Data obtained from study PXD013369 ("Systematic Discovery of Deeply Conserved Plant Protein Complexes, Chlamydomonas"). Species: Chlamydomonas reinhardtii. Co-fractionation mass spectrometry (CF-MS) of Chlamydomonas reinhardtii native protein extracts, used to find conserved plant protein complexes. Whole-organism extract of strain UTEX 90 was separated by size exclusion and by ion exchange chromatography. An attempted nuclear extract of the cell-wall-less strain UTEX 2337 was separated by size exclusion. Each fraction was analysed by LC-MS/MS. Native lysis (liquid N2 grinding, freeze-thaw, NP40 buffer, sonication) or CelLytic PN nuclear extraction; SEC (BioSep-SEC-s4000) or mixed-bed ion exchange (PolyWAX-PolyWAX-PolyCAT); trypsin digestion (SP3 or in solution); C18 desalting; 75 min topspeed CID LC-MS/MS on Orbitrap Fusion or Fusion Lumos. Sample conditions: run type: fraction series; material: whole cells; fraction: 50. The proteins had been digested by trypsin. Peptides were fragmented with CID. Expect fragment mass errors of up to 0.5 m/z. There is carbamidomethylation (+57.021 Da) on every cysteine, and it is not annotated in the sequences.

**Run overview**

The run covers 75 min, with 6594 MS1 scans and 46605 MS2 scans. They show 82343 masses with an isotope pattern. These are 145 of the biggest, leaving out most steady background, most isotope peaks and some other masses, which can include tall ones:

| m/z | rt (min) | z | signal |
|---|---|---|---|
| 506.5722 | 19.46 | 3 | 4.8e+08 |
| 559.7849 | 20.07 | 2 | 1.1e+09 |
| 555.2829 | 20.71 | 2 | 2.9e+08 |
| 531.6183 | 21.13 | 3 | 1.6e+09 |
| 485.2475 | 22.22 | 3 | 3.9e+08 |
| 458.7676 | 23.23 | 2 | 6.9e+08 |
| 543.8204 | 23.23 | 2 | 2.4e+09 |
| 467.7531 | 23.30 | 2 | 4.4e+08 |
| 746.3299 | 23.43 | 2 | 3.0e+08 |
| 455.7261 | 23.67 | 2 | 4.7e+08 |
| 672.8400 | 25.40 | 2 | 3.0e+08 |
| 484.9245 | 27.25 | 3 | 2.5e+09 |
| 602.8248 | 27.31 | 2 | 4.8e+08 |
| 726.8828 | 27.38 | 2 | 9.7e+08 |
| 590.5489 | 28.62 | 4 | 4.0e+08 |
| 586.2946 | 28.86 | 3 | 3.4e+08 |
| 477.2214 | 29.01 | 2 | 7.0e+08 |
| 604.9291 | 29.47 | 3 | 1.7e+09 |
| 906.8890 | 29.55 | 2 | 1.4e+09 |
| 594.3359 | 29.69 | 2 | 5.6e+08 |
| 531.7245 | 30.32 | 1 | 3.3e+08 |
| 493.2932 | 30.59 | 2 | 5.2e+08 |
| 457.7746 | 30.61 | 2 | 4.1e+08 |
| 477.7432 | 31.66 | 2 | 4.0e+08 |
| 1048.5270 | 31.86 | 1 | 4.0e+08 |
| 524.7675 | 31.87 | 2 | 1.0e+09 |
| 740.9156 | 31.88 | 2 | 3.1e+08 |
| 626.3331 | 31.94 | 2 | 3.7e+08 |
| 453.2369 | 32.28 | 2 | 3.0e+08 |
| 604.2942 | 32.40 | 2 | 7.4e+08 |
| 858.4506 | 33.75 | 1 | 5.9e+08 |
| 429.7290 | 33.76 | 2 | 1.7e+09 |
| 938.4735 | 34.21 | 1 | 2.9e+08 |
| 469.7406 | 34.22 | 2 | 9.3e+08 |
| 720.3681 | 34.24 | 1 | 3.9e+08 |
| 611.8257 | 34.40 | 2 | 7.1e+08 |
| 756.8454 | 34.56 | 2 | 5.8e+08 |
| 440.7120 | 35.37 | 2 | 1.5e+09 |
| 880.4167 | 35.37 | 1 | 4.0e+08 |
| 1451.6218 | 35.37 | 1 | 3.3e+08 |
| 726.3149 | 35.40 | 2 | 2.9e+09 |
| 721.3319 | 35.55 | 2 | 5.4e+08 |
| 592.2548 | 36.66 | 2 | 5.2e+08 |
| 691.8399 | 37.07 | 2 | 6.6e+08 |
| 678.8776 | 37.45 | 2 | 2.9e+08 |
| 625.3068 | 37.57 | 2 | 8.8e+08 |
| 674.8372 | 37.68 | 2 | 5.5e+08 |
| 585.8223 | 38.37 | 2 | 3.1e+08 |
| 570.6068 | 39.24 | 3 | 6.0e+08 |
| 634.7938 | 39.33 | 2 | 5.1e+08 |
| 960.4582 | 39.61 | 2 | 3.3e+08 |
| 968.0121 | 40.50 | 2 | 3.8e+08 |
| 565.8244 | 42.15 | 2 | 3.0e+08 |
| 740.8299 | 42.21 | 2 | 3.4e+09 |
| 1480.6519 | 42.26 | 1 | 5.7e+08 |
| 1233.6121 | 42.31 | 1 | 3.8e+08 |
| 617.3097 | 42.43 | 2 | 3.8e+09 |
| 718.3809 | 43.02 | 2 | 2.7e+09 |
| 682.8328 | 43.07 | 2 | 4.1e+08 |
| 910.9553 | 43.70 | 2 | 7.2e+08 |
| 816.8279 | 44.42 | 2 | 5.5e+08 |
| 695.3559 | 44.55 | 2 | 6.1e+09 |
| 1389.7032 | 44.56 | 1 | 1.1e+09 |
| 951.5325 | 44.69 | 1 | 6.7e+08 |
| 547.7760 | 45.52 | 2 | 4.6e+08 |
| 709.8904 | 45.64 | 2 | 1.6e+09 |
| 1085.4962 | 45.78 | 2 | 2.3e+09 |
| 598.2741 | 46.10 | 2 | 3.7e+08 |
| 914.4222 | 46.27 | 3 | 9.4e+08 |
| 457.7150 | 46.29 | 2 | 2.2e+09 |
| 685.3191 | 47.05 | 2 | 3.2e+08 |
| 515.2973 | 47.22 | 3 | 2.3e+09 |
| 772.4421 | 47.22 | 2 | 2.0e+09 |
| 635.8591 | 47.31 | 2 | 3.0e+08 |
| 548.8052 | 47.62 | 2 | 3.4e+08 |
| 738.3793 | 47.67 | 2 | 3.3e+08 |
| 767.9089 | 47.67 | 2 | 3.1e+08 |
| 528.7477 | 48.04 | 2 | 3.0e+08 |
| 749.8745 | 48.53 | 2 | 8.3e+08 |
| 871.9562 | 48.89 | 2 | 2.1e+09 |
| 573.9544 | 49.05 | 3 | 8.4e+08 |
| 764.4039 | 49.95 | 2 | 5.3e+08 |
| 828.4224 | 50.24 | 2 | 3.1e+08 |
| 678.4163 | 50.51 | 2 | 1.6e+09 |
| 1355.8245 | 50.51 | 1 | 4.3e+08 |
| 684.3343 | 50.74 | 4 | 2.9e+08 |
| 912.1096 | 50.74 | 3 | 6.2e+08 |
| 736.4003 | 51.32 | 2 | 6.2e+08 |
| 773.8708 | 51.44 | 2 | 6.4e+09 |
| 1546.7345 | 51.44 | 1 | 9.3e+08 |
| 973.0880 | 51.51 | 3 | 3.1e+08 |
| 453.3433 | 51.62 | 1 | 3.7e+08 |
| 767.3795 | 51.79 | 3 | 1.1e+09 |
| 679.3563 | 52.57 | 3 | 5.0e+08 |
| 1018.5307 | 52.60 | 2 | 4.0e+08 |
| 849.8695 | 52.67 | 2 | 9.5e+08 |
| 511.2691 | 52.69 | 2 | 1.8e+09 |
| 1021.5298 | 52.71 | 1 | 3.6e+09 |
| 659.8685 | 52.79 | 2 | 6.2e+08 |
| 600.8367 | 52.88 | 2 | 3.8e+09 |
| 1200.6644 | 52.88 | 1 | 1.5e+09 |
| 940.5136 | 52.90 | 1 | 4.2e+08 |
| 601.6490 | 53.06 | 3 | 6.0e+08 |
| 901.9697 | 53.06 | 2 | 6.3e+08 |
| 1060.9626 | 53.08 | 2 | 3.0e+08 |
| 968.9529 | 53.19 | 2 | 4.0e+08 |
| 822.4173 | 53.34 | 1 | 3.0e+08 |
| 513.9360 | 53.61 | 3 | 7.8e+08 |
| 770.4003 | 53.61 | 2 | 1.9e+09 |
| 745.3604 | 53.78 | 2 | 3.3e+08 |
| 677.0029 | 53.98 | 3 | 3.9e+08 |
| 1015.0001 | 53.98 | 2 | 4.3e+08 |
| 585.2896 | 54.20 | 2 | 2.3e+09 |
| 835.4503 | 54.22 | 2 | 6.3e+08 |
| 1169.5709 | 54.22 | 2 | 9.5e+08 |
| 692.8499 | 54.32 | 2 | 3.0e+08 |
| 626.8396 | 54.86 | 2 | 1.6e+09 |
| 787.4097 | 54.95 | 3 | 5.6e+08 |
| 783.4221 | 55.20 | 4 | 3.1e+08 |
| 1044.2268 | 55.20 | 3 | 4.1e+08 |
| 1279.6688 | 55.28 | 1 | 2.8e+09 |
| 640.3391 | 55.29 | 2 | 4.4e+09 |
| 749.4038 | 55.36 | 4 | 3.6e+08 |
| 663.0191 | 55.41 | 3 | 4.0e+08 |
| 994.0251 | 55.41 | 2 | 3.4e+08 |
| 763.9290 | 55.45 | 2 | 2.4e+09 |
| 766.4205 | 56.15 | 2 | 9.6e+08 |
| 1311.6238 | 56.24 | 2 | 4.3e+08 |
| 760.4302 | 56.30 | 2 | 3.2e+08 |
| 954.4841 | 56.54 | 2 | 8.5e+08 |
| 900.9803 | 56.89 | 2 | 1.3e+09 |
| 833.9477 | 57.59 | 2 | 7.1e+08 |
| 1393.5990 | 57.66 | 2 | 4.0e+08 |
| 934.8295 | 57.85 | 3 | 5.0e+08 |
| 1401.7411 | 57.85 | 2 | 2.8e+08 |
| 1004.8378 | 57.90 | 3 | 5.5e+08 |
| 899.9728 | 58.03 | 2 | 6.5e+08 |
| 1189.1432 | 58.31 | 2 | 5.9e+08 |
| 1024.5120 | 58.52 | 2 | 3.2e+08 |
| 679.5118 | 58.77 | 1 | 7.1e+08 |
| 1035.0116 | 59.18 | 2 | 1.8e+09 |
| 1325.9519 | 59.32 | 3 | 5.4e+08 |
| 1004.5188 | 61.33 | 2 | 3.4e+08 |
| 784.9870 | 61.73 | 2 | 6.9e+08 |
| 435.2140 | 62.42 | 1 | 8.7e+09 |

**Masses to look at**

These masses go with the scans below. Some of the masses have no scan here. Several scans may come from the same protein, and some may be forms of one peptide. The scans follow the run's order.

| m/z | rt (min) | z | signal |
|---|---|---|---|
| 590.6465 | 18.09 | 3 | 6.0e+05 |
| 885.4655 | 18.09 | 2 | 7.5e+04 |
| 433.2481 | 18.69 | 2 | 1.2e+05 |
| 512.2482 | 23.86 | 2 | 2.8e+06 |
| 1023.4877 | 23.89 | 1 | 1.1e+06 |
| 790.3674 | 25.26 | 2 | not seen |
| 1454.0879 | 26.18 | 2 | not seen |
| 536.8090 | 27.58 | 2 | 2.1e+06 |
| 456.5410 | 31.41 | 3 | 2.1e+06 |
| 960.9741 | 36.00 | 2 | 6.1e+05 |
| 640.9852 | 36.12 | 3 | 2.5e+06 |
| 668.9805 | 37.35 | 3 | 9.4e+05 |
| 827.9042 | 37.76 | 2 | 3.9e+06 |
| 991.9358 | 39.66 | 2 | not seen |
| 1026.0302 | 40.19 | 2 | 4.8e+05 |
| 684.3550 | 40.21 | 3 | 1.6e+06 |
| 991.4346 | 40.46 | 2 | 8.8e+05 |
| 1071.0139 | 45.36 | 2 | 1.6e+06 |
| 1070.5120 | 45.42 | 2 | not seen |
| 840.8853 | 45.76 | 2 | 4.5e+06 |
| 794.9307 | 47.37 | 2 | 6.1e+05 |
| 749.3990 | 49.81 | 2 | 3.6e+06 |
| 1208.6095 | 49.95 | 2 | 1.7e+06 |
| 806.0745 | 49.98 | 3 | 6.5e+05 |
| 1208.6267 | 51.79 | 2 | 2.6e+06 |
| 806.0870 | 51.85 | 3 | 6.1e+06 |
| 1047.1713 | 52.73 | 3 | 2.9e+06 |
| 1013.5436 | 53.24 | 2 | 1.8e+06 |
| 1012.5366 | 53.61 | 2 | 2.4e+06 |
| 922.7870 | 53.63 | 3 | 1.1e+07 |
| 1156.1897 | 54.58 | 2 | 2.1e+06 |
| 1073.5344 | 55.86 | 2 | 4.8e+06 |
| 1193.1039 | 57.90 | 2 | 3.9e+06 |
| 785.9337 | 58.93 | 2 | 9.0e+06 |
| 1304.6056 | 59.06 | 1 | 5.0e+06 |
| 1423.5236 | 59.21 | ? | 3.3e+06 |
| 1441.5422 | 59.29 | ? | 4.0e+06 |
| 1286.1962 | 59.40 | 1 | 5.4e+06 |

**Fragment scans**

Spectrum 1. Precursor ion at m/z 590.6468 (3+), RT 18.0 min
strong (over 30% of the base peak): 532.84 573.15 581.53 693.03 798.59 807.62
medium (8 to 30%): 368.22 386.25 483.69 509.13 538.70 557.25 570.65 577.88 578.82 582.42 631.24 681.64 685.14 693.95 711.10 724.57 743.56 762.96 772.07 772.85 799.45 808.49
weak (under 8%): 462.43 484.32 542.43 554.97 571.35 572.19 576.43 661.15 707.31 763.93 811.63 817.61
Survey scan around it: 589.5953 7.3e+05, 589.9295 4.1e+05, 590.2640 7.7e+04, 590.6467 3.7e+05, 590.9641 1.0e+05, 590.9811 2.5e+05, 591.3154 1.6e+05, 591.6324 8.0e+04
Marked peaks: 557.25 y12++, 693.03 y15++ +PSS, 462.43 y15+++, 743.56 y16++ +T, 772.07 y17++ +G, 807.62 y18++ +A, 386.25 b5+, 798.59 b19++, 368.22 b5-H2O+, 576.43 b13-H2O++, 762.96 b18++ or y17-H2O++
What it could be:
  GVAGTPSSARPTSAVGAGAR | 90%
Source protein: Ankyrin repeat domain-containing protein 54 (CHLRE_16g682450v5, A0A2K3CUY8)

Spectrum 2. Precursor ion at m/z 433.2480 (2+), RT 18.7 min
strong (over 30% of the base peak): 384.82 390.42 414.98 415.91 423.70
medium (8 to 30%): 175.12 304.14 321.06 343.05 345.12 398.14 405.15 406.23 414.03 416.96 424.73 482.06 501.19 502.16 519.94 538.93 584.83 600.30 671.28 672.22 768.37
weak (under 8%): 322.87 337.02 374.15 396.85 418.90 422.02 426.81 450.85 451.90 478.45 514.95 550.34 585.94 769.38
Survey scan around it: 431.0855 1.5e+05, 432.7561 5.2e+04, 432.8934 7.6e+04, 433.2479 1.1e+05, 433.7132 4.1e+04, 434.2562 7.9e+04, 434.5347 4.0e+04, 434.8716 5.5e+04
Marked peaks: 175.12 y1+ +R, 343.05 y3+ +AP, 414.03 y4+ +A, 501.19 y5+ +S, 600.30 y6+ +V, 671.28 y7+ +A, 768.37 y8+ +P, 384.82 y8++, 769.38 y8+ isotope
What it could be:
  PPAVSAAPR | 99%
Source protein: Microtubule-associated protein EB1 (CHLRE_17g741200v5, Q84TR5)

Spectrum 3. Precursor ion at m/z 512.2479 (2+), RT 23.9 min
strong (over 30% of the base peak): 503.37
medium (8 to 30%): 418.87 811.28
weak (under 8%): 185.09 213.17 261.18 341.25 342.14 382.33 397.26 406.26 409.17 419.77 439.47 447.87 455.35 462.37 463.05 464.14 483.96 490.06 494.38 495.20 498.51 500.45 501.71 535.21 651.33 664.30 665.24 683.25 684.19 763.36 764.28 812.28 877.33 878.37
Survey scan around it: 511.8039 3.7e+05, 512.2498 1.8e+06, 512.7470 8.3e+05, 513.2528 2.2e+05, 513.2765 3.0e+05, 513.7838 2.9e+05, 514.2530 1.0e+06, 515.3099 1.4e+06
Marked peaks: 261.18 y2+ +NK, 683.25 y5+ +DCF, 811.28 y6+ +Q, 406.26 y6++, 763.36 b6+, 185.09 a2+, 503.37 precursor-H2O++, 684.19 y5+ isotope, 764.28 b6+ isotope, 812.28 y6+ isotope
What it could be:
  VLQDCFNK | 95%
Source protein: Microtubule-associated protein EB1 (CHLRE_17g741200v5, Q84TR5)

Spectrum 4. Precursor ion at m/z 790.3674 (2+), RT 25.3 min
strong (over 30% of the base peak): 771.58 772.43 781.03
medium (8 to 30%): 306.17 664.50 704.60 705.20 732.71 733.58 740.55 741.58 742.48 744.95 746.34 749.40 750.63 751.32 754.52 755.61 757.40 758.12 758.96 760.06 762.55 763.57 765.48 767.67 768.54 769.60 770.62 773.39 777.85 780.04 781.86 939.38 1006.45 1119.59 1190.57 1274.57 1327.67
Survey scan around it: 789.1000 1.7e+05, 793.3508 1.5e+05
Marked peaks: 306.17 y2+ +MR, 749.40 y6+, 1006.45 y8+ +QE, 1119.59 y9+ +I, 1190.57 y10+ +A, 1327.67 y11+ +H, 664.50 y11++, 1274.57 b11+, 781.03 precursor-H2O++
What it could be:
  HDHAIQELQSDMR | 99%
Source protein: Ankyrin repeat domain-containing protein 54 (CHLRE_16g682450v5, A0A2K3CUY8)

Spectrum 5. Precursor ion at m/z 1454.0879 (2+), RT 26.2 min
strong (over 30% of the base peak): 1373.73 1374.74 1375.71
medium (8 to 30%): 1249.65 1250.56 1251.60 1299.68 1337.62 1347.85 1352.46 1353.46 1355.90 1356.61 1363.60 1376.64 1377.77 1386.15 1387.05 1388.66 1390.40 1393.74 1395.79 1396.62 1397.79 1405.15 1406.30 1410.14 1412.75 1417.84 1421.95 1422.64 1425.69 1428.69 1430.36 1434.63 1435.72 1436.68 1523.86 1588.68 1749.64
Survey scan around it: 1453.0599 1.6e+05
Marked peaks: no ion series assigned
What it could be: unknown

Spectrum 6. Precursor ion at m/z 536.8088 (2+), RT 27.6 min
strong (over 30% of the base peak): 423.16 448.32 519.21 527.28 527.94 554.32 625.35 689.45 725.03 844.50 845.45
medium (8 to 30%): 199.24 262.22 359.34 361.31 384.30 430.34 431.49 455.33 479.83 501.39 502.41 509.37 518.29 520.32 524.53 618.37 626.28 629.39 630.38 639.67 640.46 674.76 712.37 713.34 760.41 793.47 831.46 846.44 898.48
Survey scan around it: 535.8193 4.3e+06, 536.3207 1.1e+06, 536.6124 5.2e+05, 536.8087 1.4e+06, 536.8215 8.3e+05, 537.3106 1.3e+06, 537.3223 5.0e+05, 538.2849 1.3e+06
Marked peaks: 262.22 y2+ +SR, 361.31 y3+ +V, 448.32 y4+ +S, 519.21 y5+ +A, 618.37 y6+ +V, 689.45 y7+ +A, 760.41 y8+ +A, 831.46 y9+ +A, 384.30 b5+, 455.33 b6+ +A, 554.32 b7+ +V, 625.35 b8+ +A, 712.37 b9+ +S, 898.48 b11+ +VS, 430.34 y4-H2O+, 793.47 b10-H2O+, 501.39 y11++ or y5-H2O+, 527.94 precursor-H2O++, 520.32 y5+ isotope, 626.28 b8+ isotope
What it could be:
  AAVAAAVASVSR | 99%
Source protein: Uncharacterized protein (CHLRE_08g358546v5, A0A2K3DG82)

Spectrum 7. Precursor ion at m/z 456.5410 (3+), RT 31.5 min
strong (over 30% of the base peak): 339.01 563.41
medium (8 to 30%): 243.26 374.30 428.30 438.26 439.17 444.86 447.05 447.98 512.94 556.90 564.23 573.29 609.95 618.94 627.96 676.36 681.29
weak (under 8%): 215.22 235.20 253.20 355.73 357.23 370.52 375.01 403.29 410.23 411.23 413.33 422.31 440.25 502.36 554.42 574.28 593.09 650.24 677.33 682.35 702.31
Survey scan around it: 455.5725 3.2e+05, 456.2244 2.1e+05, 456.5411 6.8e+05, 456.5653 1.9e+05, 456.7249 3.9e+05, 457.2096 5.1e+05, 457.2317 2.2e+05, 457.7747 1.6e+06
Marked peaks: 512.94 y8++, 563.41 y9++ +T, 627.96 y10++ +E, 243.26 b2+ +LE, 618.94 y10-H2O++, 215.22 a2+
What it could be:
  LETGMEYMTHR | 90%
Source protein: Ankyrin repeat domain-containing protein 54 (CHLRE_16g682450v5, A0A2K3CUY8)

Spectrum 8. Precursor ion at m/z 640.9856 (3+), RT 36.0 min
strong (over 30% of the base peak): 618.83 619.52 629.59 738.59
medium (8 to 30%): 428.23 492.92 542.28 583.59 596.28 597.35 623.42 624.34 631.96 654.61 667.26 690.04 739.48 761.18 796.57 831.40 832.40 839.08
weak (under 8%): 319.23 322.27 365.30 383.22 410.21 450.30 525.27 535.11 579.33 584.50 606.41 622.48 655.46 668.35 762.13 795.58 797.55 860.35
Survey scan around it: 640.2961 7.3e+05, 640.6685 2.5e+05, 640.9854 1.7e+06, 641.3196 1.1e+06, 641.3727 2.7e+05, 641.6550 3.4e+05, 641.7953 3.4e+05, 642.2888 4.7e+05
Marked peaks: 761.18 y7+, 860.35 y8+ +V, 535.11 y10++ +HA, 583.59 y11++ +P, 618.83 y12++ +A, 654.61 y13++ +A, 690.04 y14++ +A, 738.59 y15++ +P, 492.92 y15+++, 795.58 y16++ +N, 839.08 y17++ +S, 428.23 b4-H2O+, 596.28 b6-H2O+, 667.26 b7-H2O+, 762.13 y7+ isotope
What it could be:
  EDSNPAAAPHAVSEGLLSR | 99%
Source protein: Uncharacterized protein (CHLRE_08g358546v5, A0A2K3DG82)

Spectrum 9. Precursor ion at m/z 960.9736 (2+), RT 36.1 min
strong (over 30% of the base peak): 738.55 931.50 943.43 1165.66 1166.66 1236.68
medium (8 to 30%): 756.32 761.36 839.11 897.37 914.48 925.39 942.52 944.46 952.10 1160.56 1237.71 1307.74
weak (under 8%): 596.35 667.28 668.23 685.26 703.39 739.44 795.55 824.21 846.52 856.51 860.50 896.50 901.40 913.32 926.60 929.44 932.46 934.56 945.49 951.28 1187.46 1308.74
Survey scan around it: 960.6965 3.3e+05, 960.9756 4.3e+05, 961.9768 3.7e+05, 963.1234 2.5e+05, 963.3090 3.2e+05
The same neutral mass as scan 8, at another charge and at about the same time. The peaks in common include that scan's y7+, y8+, y15++, y16++ and y17++.
Marked peaks: 761.36 y7+, 860.50 y8+ +V, 931.50 y9+ +A, 1165.66 y11+ +PH, 1236.68 y12+ +A, 1307.74 y13+ +A, 738.55 y15++ +PA, 795.55 y16++ +N, 839.11 y17++ +S, 896.50 y18++ +D, 685.26 b7+, 756.32 b8+ +A, 1160.56 b12+, 914.48 y9-NH3+, 596.35 b6-H2O+, 667.28 b7-H2O+, 952.10 precursor-H2O++, 932.46 y9+ isotope, 1166.66 y11+ isotope, 1237.71 y12+ isotope, 1308.74 y13+ isotope
What it could be:
  EDSNPAAAPHAVSEGLLSR | 99%
Source protein: Uncharacterized protein (CHLRE_08g358546v5, A0A2K3DG82)

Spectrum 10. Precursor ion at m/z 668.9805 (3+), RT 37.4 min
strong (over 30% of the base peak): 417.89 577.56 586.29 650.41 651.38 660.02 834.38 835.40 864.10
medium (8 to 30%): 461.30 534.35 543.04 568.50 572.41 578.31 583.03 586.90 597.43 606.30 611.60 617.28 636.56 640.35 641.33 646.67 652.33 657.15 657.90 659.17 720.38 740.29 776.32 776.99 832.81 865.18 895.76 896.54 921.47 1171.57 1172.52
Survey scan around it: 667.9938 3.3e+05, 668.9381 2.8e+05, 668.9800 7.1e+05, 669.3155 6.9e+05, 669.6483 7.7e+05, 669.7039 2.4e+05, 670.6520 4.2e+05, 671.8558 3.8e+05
Marked peaks: 606.30 y5+, 834.38 y7+ +PM, 417.89 y7++, 921.47 y8+ +S, 461.30 y8++, 650.41 y17+++, 543.04 b10++, 1171.57 b11+ +S, 586.29 b11++, 720.38 y6-NH3+, 577.56 b11-H2O++, 835.40 y7+ isotope, 1172.52 b11+ isotope
What it could be:
  GSSNLHNFNLSPMTTCPK | 60%
  anything else | 40%
Source protein: Dynein regulatory complex subunit 6 (DRC6, A8JHD7), if the peptide is right

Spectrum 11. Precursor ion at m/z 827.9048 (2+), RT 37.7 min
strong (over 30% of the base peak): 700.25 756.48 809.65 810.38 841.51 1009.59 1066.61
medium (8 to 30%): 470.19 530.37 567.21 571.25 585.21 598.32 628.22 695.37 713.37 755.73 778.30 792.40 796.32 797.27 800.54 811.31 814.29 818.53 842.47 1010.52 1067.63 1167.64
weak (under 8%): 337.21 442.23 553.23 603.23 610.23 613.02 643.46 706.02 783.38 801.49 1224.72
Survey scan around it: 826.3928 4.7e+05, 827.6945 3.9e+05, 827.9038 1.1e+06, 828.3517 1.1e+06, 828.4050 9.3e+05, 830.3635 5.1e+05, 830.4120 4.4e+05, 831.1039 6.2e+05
Marked peaks: 530.37 y4+, 643.46 y5+ +L, 841.51 y7+ +PT, 1009.59 y9+ +PA, 1066.61 y10+ +G, 1167.64 y11+ +T, 1224.72 y12+ +G, 613.02 y12++, 706.02 y14++ +AD, 814.29 b9+, 470.19 b5-H2O+, 571.25 b6-H2O+, 628.22 b7-H2O+, 796.32 b9-H2O+, 797.27 b9-H2O+ isotope, 842.47 y7+ isotope, 1010.52 y9+ isotope, 1067.63 y10+ isotope
What it could be:
  EDADGTGPAPTLNQLR | 99%
Source protein: Uncharacterized protein (CHLRE_08g358546v5, A0A2K3DG82)

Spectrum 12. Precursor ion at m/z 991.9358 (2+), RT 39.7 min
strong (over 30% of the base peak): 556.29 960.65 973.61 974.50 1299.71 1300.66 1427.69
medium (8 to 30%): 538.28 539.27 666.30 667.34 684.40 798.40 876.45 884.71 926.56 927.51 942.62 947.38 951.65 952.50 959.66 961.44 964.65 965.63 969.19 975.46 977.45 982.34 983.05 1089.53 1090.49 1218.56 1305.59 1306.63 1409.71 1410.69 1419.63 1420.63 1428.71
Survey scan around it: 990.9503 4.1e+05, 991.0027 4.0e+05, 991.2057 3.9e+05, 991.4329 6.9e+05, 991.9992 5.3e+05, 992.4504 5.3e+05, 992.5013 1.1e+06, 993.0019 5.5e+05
Marked peaks: 538.28 y4+, 798.40 y6+ +M(+15.99)I, 926.56 y7+ +Q, 1089.53 y8+ +Y, 1218.56 y9+ +E, 1305.59 y10+ +S, 1419.63 y11+ +N, 876.45 b8-NH3+, 1427.69 b12-NH3+, 982.34 precursor-H2O++, 1090.49 y8+ isotope, 1306.63 y10+ isotope, 1420.63 y11+ isotope, 1428.71 b12-NH3+ isotope
What it could be:
  VDYNANSEYQM(+15.99)INNYK selected as M+1 | 98%
Source protein: Microtubule-associated protein EB1 (CHLRE_17g741200v5, Q84TR5)

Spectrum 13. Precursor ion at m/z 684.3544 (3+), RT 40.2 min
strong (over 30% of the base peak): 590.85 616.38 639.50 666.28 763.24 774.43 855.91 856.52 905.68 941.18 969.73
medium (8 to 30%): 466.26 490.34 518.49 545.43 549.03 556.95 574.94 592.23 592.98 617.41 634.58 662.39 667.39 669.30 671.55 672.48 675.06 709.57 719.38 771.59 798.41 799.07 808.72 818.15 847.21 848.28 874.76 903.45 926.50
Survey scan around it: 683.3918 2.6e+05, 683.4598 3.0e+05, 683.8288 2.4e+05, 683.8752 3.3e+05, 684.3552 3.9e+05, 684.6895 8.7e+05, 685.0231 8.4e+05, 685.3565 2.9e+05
Marked peaks: 545.43 y4+, 616.38 y5+ +A, 774.43 y7+ +SA, 903.45 y8+ +E, 763.24 y14++, 798.41 y15++ +A, 855.91 y16++ +D, 905.68 y17++ +V, 941.18 y18++ +A, 969.73 y19++ +G, 518.49 b11++, 574.94 b12++ +I, 639.50 b13++ +E, 818.15 b17++, 874.76 b18++ +L, 669.30 y6-H2O+, 709.57 b15-H2O++, 617.41 y5+ isotope
What it could be:
  LGAVDATAHAQIESAAQLER | 99%
Source protein: Ankyrin repeat domain-containing protein 54 (CHLRE_16g682450v5, A0A2K3CUY8)

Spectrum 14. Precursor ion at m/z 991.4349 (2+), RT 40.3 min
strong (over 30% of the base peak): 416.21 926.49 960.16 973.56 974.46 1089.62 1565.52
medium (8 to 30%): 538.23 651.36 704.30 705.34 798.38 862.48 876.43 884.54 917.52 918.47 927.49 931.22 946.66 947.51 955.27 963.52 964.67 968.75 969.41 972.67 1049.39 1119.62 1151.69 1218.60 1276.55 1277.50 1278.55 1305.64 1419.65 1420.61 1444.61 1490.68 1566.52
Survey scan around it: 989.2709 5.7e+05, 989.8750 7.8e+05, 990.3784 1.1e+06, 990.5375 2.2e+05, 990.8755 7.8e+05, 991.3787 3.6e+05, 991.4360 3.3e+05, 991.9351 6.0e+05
Marked peaks: 538.23 y4+, 651.36 y5+ +I, 798.38 y6+ +M(+15.99), 926.49 y7+ +Q, 1089.62 y8+ +Y, 1218.60 y9+ +E, 1305.64 y10+ +S, 1419.65 y11+ +N, 1490.68 y12+ +A, 884.54 y14++ +YN, 1444.61 b12+, 876.43 b8-NH3+, 927.49 y7+ isotope, 1420.61 y11+ isotope
What it could be:
  VDYNANSEYQM(+15.99)INNYK | 99%
Source protein: Microtubule-associated protein EB1 (CHLRE_17g741200v5, Q84TR5)

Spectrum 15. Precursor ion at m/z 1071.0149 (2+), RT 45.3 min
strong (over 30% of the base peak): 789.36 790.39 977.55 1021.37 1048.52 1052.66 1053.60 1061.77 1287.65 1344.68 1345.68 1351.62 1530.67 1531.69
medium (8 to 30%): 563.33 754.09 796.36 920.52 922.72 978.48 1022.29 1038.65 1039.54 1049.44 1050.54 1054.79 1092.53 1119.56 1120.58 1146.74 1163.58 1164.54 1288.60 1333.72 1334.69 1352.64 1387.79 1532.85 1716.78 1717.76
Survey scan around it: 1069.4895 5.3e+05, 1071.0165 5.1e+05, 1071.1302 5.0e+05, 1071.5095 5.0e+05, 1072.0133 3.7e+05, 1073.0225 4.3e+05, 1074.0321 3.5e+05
Marked peaks: 563.33 y5+, 789.36 y7+ +PE, 920.52 y8+ +M, 977.55 y9+ +G, 1048.52 y10+ +A, 1119.56 y11+ +A, 1287.65 y13+ +PA, 1344.68 y14+ +G, 1530.67 y16+ +GE, 1716.78 y18+ +GE, 796.36 b8+, 1092.53 b12+, 1163.58 b13+ +A, 1351.62 b15+ +GM, 1333.72 b15-H2O+, 1021.37 b11+ or y21++, 1061.77 precursor-H2O++, 790.39 y7+ isotope, 978.48 y9+ isotope, 1049.44 y10+ isotope, 1120.58 y11+ isotope, 1164.54 b13+ isotope, 1288.60 y13+ isotope, 1334.69 b15-H2O+ isotope, 1345.68 y14+ isotope, 1352.64 b15+ isotope, 1531.69 y16+ isotope, 1717.76 y18+ isotope
What it could be:
  VPVQGEGEGPAAAGMPEGMLSR selected as M+1 | 99%
Source protein: Uncharacterized protein (CHLRE_08g358546v5, A0A2K3DG82)

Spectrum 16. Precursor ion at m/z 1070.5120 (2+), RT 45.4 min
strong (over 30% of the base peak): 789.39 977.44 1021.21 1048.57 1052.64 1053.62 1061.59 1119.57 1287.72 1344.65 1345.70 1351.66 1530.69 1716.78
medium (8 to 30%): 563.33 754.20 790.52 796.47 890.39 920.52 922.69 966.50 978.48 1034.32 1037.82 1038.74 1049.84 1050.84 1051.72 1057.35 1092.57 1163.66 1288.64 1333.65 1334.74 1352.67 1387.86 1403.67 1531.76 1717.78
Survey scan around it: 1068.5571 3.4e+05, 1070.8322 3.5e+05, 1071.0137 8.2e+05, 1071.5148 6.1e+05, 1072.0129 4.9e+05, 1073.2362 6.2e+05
Marked peaks: 563.33 y5+, 789.39 y7+ +PE, 920.52 y8+ +M, 977.44 y9+ +G, 1048.57 y10+ +A, 1119.57 y11+ +A, 1287.72 y13+ +PA, 1344.65 y14+ +G, 1530.69 y16+ +GE, 1716.78 y18+ +GE, 1021.21 y21++ +PVQ, 796.47 b8+, 1092.57 b12+, 1163.66 b13+ +A, 1351.66 b15+ +GM, 1333.65 b15-H2O+, 1061.59 precursor-H2O++, 790.52 y7+ isotope, 978.48 y9+ isotope, 1288.64 y13+ isotope, 1345.70 y14+ isotope, 1352.67 b15+ isotope, 1531.76 y16+ isotope, 1717.78 y18+ isotope
What it could be:
  VPVQGEGEGPAAAGMPEGMLSR | 99%
Source protein: Uncharacterized protein (CHLRE_08g358546v5, A0A2K3DG82)

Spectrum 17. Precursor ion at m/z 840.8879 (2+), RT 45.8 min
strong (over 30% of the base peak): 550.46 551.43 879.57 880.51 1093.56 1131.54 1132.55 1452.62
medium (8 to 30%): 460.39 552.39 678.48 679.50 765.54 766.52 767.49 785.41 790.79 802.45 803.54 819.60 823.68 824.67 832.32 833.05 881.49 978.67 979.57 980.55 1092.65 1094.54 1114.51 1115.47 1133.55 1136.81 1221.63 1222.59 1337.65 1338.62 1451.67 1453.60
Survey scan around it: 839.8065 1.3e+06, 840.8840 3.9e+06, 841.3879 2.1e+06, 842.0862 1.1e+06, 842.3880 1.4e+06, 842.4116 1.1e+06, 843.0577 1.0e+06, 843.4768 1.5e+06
Marked peaks: no ion series assigned
What it could be: unidentified

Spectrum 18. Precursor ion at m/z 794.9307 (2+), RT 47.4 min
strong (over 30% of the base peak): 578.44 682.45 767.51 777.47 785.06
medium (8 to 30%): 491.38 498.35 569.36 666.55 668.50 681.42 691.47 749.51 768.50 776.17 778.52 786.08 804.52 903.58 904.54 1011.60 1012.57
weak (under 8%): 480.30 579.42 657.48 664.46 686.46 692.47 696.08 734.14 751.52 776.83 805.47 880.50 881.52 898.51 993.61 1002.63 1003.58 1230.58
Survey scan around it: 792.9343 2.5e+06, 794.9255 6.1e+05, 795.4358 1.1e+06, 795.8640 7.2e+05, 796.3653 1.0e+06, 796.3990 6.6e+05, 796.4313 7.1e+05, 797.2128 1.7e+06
Marked peaks: 491.38 y5+, 578.44 y6+ +S, 691.47 y7+ +L, 804.52 y8+ +L, 903.58 y9+ +V, 1002.63 y10+ +V, 686.46 b6+, 898.51 b8+ +VL, 1011.60 b9+ +L, 569.36 b5-H2O+, 668.50 b6-H2O+, 767.51 b7-H2O+, 880.50 b8-H2O+, 993.61 b9-H2O+, 579.42 y6+ isotope, 692.47 y7+ isotope, 768.50 b7-H2O+ isotope, 805.47 y8+ isotope, 904.54 y9+ isotope, 1003.58 y10+ isotope, 1012.57 b9+ isotope
What it could be:
  ELSEQVVLLSSSAAR | 90%
Source protein: Ankyrin repeat domain-containing protein 54 (CHLRE_16g682450v5, A0A2K3CUY8)

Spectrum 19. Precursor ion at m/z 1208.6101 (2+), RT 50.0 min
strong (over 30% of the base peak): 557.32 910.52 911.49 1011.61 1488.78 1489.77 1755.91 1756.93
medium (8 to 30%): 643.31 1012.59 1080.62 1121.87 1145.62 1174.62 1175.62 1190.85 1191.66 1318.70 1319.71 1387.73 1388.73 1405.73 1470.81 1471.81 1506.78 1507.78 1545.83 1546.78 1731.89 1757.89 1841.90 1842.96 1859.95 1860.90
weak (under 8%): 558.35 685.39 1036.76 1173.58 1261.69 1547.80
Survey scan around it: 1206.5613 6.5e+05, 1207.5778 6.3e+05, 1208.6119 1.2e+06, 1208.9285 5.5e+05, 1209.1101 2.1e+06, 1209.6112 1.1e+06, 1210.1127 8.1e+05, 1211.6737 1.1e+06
Marked peaks: 557.32 y5+, 685.39 y6+ +Q, 910.52 y8+ +PQ, 1011.61 y9+ +T, 1174.62 y10+ +Y, 1261.69 y11+ +S, 1318.70 y12+ +G, 1488.78 y14+ +GL, 1545.83 y15+ +G, 1755.91 y17+ +PL, 1036.76 y21++, 1121.87 y23++ +LG, 1405.73 b16+, 1506.78 b17+ +T, 1731.89 b19+ +PQ, 1859.95 b20+ +Q, 1470.81 y14-H2O+, 643.31 b8-H2O+, 1080.62 b13-H2O+, 1387.73 b16-H2O+, 1841.90 b20-H2O+, 558.35 y5+ isotope, 911.49 y8+ isotope, 1012.59 y9+ isotope, 1175.62 y10+ isotope, 1319.71 y12+ isotope, 1388.73 b16-H2O+ isotope, 1471.81 y14-H2O+ isotope, 1489.77 y14+ isotope, 1507.78 b17+ isotope, 1546.78 y15+ isotope, 1756.93 y17+ isotope, 1860.90 b20+ isotope
What it could be:
  SSLGGTGTPLGGLGSYTPQQPGDLR | 99%
Source protein: Ankyrin repeat domain-containing protein 54 (CHLRE_16g682450v5, A0A2K3CUY8)

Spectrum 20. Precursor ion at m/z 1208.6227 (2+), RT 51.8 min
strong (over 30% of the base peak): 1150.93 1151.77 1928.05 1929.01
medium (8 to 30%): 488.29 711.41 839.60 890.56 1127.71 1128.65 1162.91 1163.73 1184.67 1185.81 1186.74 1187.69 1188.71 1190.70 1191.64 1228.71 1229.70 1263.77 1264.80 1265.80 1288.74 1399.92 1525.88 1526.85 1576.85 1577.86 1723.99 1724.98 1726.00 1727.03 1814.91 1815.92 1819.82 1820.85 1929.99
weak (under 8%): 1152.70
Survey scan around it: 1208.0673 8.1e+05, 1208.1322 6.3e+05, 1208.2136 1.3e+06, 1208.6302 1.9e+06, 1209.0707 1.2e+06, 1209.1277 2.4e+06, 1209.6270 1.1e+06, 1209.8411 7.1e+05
Marked peaks: 488.29 y4+, 890.56 y7+ +CEL, 1187.69 y10+ +PTV, 1288.74 y11+ +T, 1576.85 y13+ +CQ, 839.60 b7+, 1127.71 b9+ +CQ, 1228.71 b10+ +T, 1525.88 b13+ +PTV, 1814.91 b15+ +CE, 1928.05 b16+ +L, 1128.65 b9+ isotope, 1188.71 y10+ isotope, 1229.70 b10+ isotope, 1526.85 b13+ isotope, 1577.86 y13+ isotope, 1815.92 b15+ isotope, 1929.01 b16+ isotope
What it could be:
  LRDVELLCQTPTVCELPIMK selected as M+1 | 85%
  LRDVELLCQ(+0.98)TPTVCELPIMK | 5%
Source protein: Microtubule-associated protein EB1 (CHLRE_17g741200v5, Q84TR5)

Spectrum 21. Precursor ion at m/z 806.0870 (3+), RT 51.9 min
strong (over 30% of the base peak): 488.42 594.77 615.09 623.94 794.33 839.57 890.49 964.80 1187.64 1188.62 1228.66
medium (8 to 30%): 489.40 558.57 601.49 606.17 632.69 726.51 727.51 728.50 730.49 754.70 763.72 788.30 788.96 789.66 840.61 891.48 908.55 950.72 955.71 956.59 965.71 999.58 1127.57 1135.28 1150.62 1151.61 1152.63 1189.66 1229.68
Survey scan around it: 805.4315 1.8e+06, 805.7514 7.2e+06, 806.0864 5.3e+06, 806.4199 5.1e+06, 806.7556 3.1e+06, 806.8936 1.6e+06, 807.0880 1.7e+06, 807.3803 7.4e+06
Marked peaks: 488.42 y4+, 601.49 y5+ +L, 730.49 y6+ +E, 890.49 y7+ +C, 1187.64 y10+ +PTV, 594.77 y10++, 788.96 y13++ +CQT, 1151.61 y19++, 726.51 b6+, 839.57 b7+ +L, 999.58 b8+ +C, 1127.57 b9+ +Q, 1228.66 b10+ +T, 615.09 b10++, 763.72 b13++ +PTV, 964.80 b16++ +CEL, 1135.28 b19++ +PIM, 955.71 b16-H2O++, 489.40 y4+ isotope, 840.61 b7+ isotope, 891.48 y7+ isotope, 1188.62 y10+ isotope, 1229.68 b10+ isotope
What it could be:
  LRDVELLCQTPTVCELPIMK selected as M+1 | 99%
Source protein: Microtubule-associated protein EB1 (CHLRE_17g741200v5, Q84TR5)

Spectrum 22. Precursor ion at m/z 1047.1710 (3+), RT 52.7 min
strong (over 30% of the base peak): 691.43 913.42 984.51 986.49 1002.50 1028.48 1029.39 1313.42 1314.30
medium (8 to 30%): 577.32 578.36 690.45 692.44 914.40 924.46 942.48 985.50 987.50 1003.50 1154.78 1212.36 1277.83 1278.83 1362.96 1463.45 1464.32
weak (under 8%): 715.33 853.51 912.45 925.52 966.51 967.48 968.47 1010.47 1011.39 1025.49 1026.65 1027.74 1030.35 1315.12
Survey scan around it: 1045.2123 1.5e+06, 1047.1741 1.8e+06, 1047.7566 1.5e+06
Marked peaks: 1025.49 y8+, 1154.78 y21++, 1212.36 y22++ +D, 1277.83 y23++ +M, 1313.42 y24++ +A, 1362.96 y25++ +V, 1463.45 y27++ +NS, 715.33 b7+, 986.49 b10+ +DGV, 987.50 b10+ isotope, 1026.65 y8+ isotope
What it could be:
  VLNSVAMDGVVVIGEGEKDEAPMLYCGER selected as M+2 | 85%
  anything else | 15%
Source protein: Fructose-1,6-bisphosphatase class II (A0A499Q5H8)

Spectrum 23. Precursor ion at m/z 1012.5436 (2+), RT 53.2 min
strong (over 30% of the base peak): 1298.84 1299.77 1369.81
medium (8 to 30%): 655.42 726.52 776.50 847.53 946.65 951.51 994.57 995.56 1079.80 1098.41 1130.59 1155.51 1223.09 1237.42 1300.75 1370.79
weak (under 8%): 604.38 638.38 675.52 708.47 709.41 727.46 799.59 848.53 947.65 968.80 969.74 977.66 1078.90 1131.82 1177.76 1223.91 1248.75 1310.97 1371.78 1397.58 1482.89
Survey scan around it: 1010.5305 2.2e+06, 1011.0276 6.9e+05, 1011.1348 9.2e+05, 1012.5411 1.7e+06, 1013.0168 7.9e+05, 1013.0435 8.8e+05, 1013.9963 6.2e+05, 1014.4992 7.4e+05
Marked peaks: 604.38 y6+, 675.52 y7+ +A, 776.50 y8+ +T, 847.53 y9+ +A, 946.65 y10+ +V, 1130.59 y12+ +LA, 1298.84 y14+ +PA, 1369.81 y15+ +A, 1482.89 y16+ +L, 655.42 b6+, 726.52 b7+ +A, 1177.76 b12+, 1248.75 b13+ +A, 638.38 b6-NH3+, 708.47 b7-H2O+, 709.41 b7-NH3+, 727.46 b7+ isotope, 848.53 y9+ isotope, 947.65 y10+ isotope, 1299.77 y14+ isotope, 1370.79 y15+ isotope
What it could be:
  AQVDQLAPALAVATAASAEAR | 90%
Source protein: Ankyrin repeat domain-containing protein 54 (CHLRE_16g682450v5, A0A2K3CUY8)

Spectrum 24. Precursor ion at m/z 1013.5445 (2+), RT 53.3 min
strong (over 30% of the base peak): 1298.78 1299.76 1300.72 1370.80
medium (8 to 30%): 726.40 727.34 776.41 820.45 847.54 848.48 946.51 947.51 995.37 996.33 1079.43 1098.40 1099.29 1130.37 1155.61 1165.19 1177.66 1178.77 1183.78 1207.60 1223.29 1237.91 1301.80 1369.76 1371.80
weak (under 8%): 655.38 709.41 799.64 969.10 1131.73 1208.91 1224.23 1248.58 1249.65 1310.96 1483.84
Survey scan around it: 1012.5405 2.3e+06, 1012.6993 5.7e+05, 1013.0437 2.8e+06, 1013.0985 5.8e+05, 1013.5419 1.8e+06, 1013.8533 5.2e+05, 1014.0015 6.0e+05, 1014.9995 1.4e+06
Marked peaks: 776.41 y8+, 847.54 y9+ +A, 946.51 y10+ +V, 1298.78 y14+, 1369.76 y15+ +A, 655.38 b6+, 726.40 b7+ +A, 1177.66 b12+, 1248.58 b13+ +A, 709.41 b7-NH3+, 727.34 b7+ isotope, 848.48 y9+ isotope, 1249.65 b13+ isotope
What it could be:
  AQVDQLAPALAVATAASAEAR selected as M+2 | 90%
Source protein: Ankyrin repeat domain-containing protein 54 (CHLRE_16g682450v5, A0A2K3CUY8)

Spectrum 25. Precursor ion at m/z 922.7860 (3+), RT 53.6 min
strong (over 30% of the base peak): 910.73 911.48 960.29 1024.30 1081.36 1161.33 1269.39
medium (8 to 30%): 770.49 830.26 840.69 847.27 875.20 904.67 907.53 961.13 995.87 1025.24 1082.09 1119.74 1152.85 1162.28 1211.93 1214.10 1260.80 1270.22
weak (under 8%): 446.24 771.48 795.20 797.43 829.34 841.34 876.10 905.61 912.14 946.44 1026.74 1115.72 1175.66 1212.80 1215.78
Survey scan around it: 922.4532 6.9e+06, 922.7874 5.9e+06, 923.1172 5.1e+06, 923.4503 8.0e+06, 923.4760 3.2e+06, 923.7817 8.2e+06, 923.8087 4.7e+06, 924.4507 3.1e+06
Marked peaks: 446.24 y4+, 770.49 y8+, 907.53 y9+ +H, 1119.74 y11+ +VL, 795.20 y15++, 875.20 y16++ +C, 910.73 y17++ +A, 960.29 y18++ +V, 995.87 y19++ +A, 1024.30 y20++ +G, 1081.36 y21++ +N, 1161.33 y22++ +C, 1211.93 y23++ +T, 1269.39 y24++ +D, 847.27 b8+, 946.44 b9+ +V, 829.34 b8-H2O+, 830.26 b8-NH3+, 771.48 y8+ isotope
What it could be:
  VEDTCNGAVACQLLDVLHPGAVPMAK selected as M+1 | 98%
Source protein: Microtubule-associated protein EB1 (CHLRE_17g741200v5, Q84TR5)

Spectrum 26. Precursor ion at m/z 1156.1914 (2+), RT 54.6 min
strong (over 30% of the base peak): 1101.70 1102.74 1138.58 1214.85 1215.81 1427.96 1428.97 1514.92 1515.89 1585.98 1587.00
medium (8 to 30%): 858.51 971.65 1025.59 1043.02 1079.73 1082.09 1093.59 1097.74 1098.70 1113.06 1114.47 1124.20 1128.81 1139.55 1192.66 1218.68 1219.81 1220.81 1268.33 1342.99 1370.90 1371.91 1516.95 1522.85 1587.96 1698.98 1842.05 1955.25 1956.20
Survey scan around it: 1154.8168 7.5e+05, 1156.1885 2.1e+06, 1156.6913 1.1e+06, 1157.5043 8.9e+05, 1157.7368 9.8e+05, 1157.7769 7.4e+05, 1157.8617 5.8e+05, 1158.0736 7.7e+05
Marked peaks: 1101.70 y10+, 1214.85 y11+ +L, 1370.90 y13+ +GV, 1427.96 y14+ +G, 1514.92 y15+ +S, 1585.98 y16+ +A, 1698.98 y17+ +I, 1097.74 b12+, 1842.05 b19+, 1955.25 b20+ +L, 1079.73 b12-H2O+, 1192.66 b13-H2O+, 1098.70 b12+ isotope, 1102.74 y10+ isotope, 1215.81 y11+ isotope, 1371.91 y13+ isotope, 1428.97 y14+ isotope, 1515.89 y15+ isotope, 1587.00 y16+ isotope, 1956.20 b20+ isotope
What it could be:
  LLGEVTIASGGVLPNIHAVLLPK | 90%
Source protein: Histone H2A (H2A-II, P50567)

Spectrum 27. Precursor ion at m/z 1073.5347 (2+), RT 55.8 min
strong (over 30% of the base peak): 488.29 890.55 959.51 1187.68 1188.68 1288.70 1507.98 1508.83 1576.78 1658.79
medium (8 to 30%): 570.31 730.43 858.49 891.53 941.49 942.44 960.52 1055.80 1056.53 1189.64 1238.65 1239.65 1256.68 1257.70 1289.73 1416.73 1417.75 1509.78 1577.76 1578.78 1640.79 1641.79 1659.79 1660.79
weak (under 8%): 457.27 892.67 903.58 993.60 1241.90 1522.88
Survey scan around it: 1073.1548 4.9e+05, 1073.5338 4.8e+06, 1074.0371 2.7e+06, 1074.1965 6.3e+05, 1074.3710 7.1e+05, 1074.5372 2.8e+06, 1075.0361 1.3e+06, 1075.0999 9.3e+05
Marked peaks: 488.29 y4+, 890.55 y7+ +CEL, 1187.68 y10+ +PTV, 1288.70 y11+ +T, 1576.78 y13+ +CQ, 457.27 b4+, 570.31 b5+ +L, 858.49 b7+ +CQ, 959.51 b8+ +T, 1056.53 b9+ +P, 1256.68 b11+ +TV, 1658.79 b14+ +CEL, 941.49 b8-H2O+, 1238.65 b11-H2O+, 1640.79 b14-H2O+, 730.43 b6+ or y6+, 1416.73 y12+ or b12+, 891.53 y7+ isotope, 960.52 b8+ isotope, 1188.68 y10+ isotope, 1257.70 b11+ isotope, 1289.73 y11+ isotope, 1577.76 y13+ isotope, 1659.79 b14+ isotope
What it could be:
  DVELLCQTPTVCELPIMK | 99%
Source protein: Microtubule-associated protein EB1 (CHLRE_17g741200v5, Q84TR5)

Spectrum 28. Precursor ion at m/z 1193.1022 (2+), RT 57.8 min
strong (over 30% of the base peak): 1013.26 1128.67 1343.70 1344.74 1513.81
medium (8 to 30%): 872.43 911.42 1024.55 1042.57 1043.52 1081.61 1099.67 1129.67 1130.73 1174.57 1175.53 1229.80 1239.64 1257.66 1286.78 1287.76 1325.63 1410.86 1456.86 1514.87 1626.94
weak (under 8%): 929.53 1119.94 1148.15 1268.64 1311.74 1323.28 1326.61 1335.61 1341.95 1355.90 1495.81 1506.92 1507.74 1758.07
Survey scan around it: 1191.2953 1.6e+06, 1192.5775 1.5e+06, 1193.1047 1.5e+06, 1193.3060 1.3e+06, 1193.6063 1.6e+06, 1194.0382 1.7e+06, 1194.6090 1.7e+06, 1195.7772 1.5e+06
Marked peaks: 1128.67 y11+, 1229.80 y12+ +T, 1286.78 y13+ +G, 1343.70 y14+ +G, 1456.86 y15+ +I, 1513.81 y16+ +G, 1626.94 y17+ +L, 1758.07 y18+ +M, 872.43 b9+, 929.53 b10+ +G, 1042.57 b11+ +I, 1099.67 b12+ +G, 1257.66 b14+ +GT, 1268.64 y13-H2O+, 1495.81 y16-H2O+, 911.42 b10-H2O+, 1024.55 b11-H2O+, 1081.61 b12-H2O+, 1239.64 b14-H2O+, 1043.52 b11+ isotope, 1129.67 y11+ isotope, 1287.76 y13+ isotope, 1344.74 y14+ isotope, 1514.87 y16+ isotope
What it could be:
  AGGPVDMMLGIGGTPEGVIAACALK | 90%
Source protein: Fructose-1,6-bisphosphatase class II (A0A499Q5H8)

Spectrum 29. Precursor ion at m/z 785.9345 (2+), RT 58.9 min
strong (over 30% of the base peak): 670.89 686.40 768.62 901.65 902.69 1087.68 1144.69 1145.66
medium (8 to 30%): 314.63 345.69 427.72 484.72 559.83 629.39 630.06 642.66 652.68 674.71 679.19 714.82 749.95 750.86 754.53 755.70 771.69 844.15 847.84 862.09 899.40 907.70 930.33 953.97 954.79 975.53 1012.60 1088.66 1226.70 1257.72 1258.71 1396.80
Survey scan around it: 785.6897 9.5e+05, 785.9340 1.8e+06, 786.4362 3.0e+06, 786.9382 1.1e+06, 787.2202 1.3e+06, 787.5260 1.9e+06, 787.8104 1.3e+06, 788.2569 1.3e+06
Marked peaks: 674.71 y6+, 901.65 y8+ +IN, 1087.68 y9+ +W, 1144.69 y10+ +G, 1257.72 y11+ +L, 629.39 y11++, 750.86 y13++ +EI, 1012.60 b9+, 1226.70 b11+ +TL, 1396.80 b13+ +GL, 902.69 y8+ isotope, 1088.66 y9+ isotope, 1145.66 y10+ isotope, 1258.71 y11+ isotope
What it could be:
  AEILGWINDTLGLR | 99%
Source protein: Microtubule-associated protein EB1 (CHLRE_17g741200v5, Q84TR5)

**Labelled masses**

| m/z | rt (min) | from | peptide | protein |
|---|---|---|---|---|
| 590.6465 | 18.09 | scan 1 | GVAGTPSSARPTSAVGAGAR | Ankyrin repeat domain-containing protein 54 (A0A2K3CUY8) |
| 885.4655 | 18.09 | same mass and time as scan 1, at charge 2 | GVAGTPSSARPTSAVGAGAR | Ankyrin repeat domain-containing protein 54 (A0A2K3CUY8) |
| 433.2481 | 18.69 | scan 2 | PPAVSAAPR | Microtubule-associated protein EB1 (Q84TR5) |
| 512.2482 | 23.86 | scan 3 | VLQDCFNK | Microtubule-associated protein EB1 (Q84TR5) |
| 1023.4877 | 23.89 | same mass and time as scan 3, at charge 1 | VLQDCFNK | Microtubule-associated protein EB1 (Q84TR5) |
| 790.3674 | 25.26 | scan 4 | HDHAIQELQSDMR | Ankyrin repeat domain-containing protein 54 (A0A2K3CUY8) |
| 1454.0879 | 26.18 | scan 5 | unlabelled | - |
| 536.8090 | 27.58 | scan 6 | AAVAAAVASVSR | Uncharacterized protein (A0A2K3DG82) |
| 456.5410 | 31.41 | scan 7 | LETGMEYMTHR | Ankyrin repeat domain-containing protein 54 (A0A2K3CUY8) |
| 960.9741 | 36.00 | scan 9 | EDSNPAAAPHAVSEGLLSR | Uncharacterized protein (A0A2K3DG82) |
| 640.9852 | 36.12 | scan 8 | EDSNPAAAPHAVSEGLLSR | Uncharacterized protein (A0A2K3DG82) |
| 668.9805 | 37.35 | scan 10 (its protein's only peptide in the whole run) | GSSNLHNFNLSPMTTCPK (uncertain) | DRC6, if the peptide is right (rests on one peptide) |
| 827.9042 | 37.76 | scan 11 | EDADGTGPAPTLNQLR | Uncharacterized protein (A0A2K3DG82) |
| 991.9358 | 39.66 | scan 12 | VDYNANSEYQM(+15.99)INNYK selected as M+1 | Microtubule-associated protein EB1 (Q84TR5) |
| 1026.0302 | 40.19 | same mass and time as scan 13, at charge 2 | LGAVDATAHAQIESAAQLER | Ankyrin repeat domain-containing protein 54 (A0A2K3CUY8) |
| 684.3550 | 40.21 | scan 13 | LGAVDATAHAQIESAAQLER | Ankyrin repeat domain-containing protein 54 (A0A2K3CUY8) |
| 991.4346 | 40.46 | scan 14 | VDYNANSEYQM(+15.99)INNYK | Microtubule-associated protein EB1 (Q84TR5) |
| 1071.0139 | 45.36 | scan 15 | VPVQGEGEGPAAAGMPEGMLSR selected as M+1 | Uncharacterized protein (A0A2K3DG82) |
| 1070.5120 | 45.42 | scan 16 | VPVQGEGEGPAAAGMPEGMLSR | Uncharacterized protein (A0A2K3DG82) |
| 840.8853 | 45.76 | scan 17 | unlabelled | - |
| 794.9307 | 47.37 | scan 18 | ELSEQVVLLSSSAAR | Ankyrin repeat domain-containing protein 54 (A0A2K3CUY8) |
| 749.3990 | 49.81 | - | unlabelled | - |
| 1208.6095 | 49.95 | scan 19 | SSLGGTGTPLGGLGSYTPQQPGDLR | Ankyrin repeat domain-containing protein 54 (A0A2K3CUY8) |
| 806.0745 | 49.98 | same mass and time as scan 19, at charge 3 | SSLGGTGTPLGGLGSYTPQQPGDLR | Ankyrin repeat domain-containing protein 54 (A0A2K3CUY8) |
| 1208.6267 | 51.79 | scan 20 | LRDVELLCQTPTVCELPIMK selected as M+1 | Microtubule-associated protein EB1 (Q84TR5) |
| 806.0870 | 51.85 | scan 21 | LRDVELLCQTPTVCELPIMK selected as M+1 | Microtubule-associated protein EB1 (Q84TR5) |
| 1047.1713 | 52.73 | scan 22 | VLNSVAMDGVVVIGEGEKDEAPMLYCGER selected as M+2 | Fructose-1,6-bisphosphatase class II (A0A499Q5H8) |
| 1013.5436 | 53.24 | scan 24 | AQVDQLAPALAVATAASAEAR selected as M+2 | Ankyrin repeat domain-containing protein 54 (A0A2K3CUY8) |
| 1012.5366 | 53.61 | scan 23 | AQVDQLAPALAVATAASAEAR | Ankyrin repeat domain-containing protein 54 (A0A2K3CUY8) |
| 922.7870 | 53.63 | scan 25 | VEDTCNGAVACQLLDVLHPGAVPMAK selected as M+1 | Microtubule-associated protein EB1 (Q84TR5) |
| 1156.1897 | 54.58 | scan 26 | LLGEVTIASGGVLPNIHAVLLPK | H2A-II |
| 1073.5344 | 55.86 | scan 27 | DVELLCQTPTVCELPIMK | Microtubule-associated protein EB1 (Q84TR5) |
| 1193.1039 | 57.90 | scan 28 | AGGPVDMMLGIGGTPEGVIAACALK | Fructose-1,6-bisphosphatase class II (A0A499Q5H8) |
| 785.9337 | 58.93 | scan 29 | AEILGWINDTLGLR | Microtubule-associated protein EB1 (Q84TR5) |
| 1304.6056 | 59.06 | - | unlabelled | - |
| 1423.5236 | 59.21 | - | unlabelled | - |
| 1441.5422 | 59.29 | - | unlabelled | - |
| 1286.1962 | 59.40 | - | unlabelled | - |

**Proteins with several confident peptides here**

- Scans 1, 4, 7, 13, 18, 19, 23 and 24: 7 peptides of Ankyrin repeat domain-containing protein 54 (CHLRE_16g682450v5, A0A2K3CUY8). These scans cover residues 111-130, 188-200, 206-225, 288-302, 327-347, 499-523 and 607-617 of its 982 residues.
- Scans 2, 3, 12, 14, 20, 21, 25, 27 and 29: 7 peptides of Microtubule-associated protein EB1 (CHLRE_17g741200v5, Q84TR5). These scans cover residues 19-32, 36-85, 162-170 and 221-240 of its 280 residues.
- Scans 6, 8, 9, 11, 15 and 16: 4 peptides of Uncharacterized protein (CHLRE_08g358546v5, A0A2K3DG82). These scans cover residues 5-20, 53-71 and 124-157 of its 227 residues.
- Scans 22 and 28: 2 peptides of Fructose-1,6-bisphosphatase class II (A0A499Q5H8). These scans cover residues 119-147 and 277-301 of its 444 residues.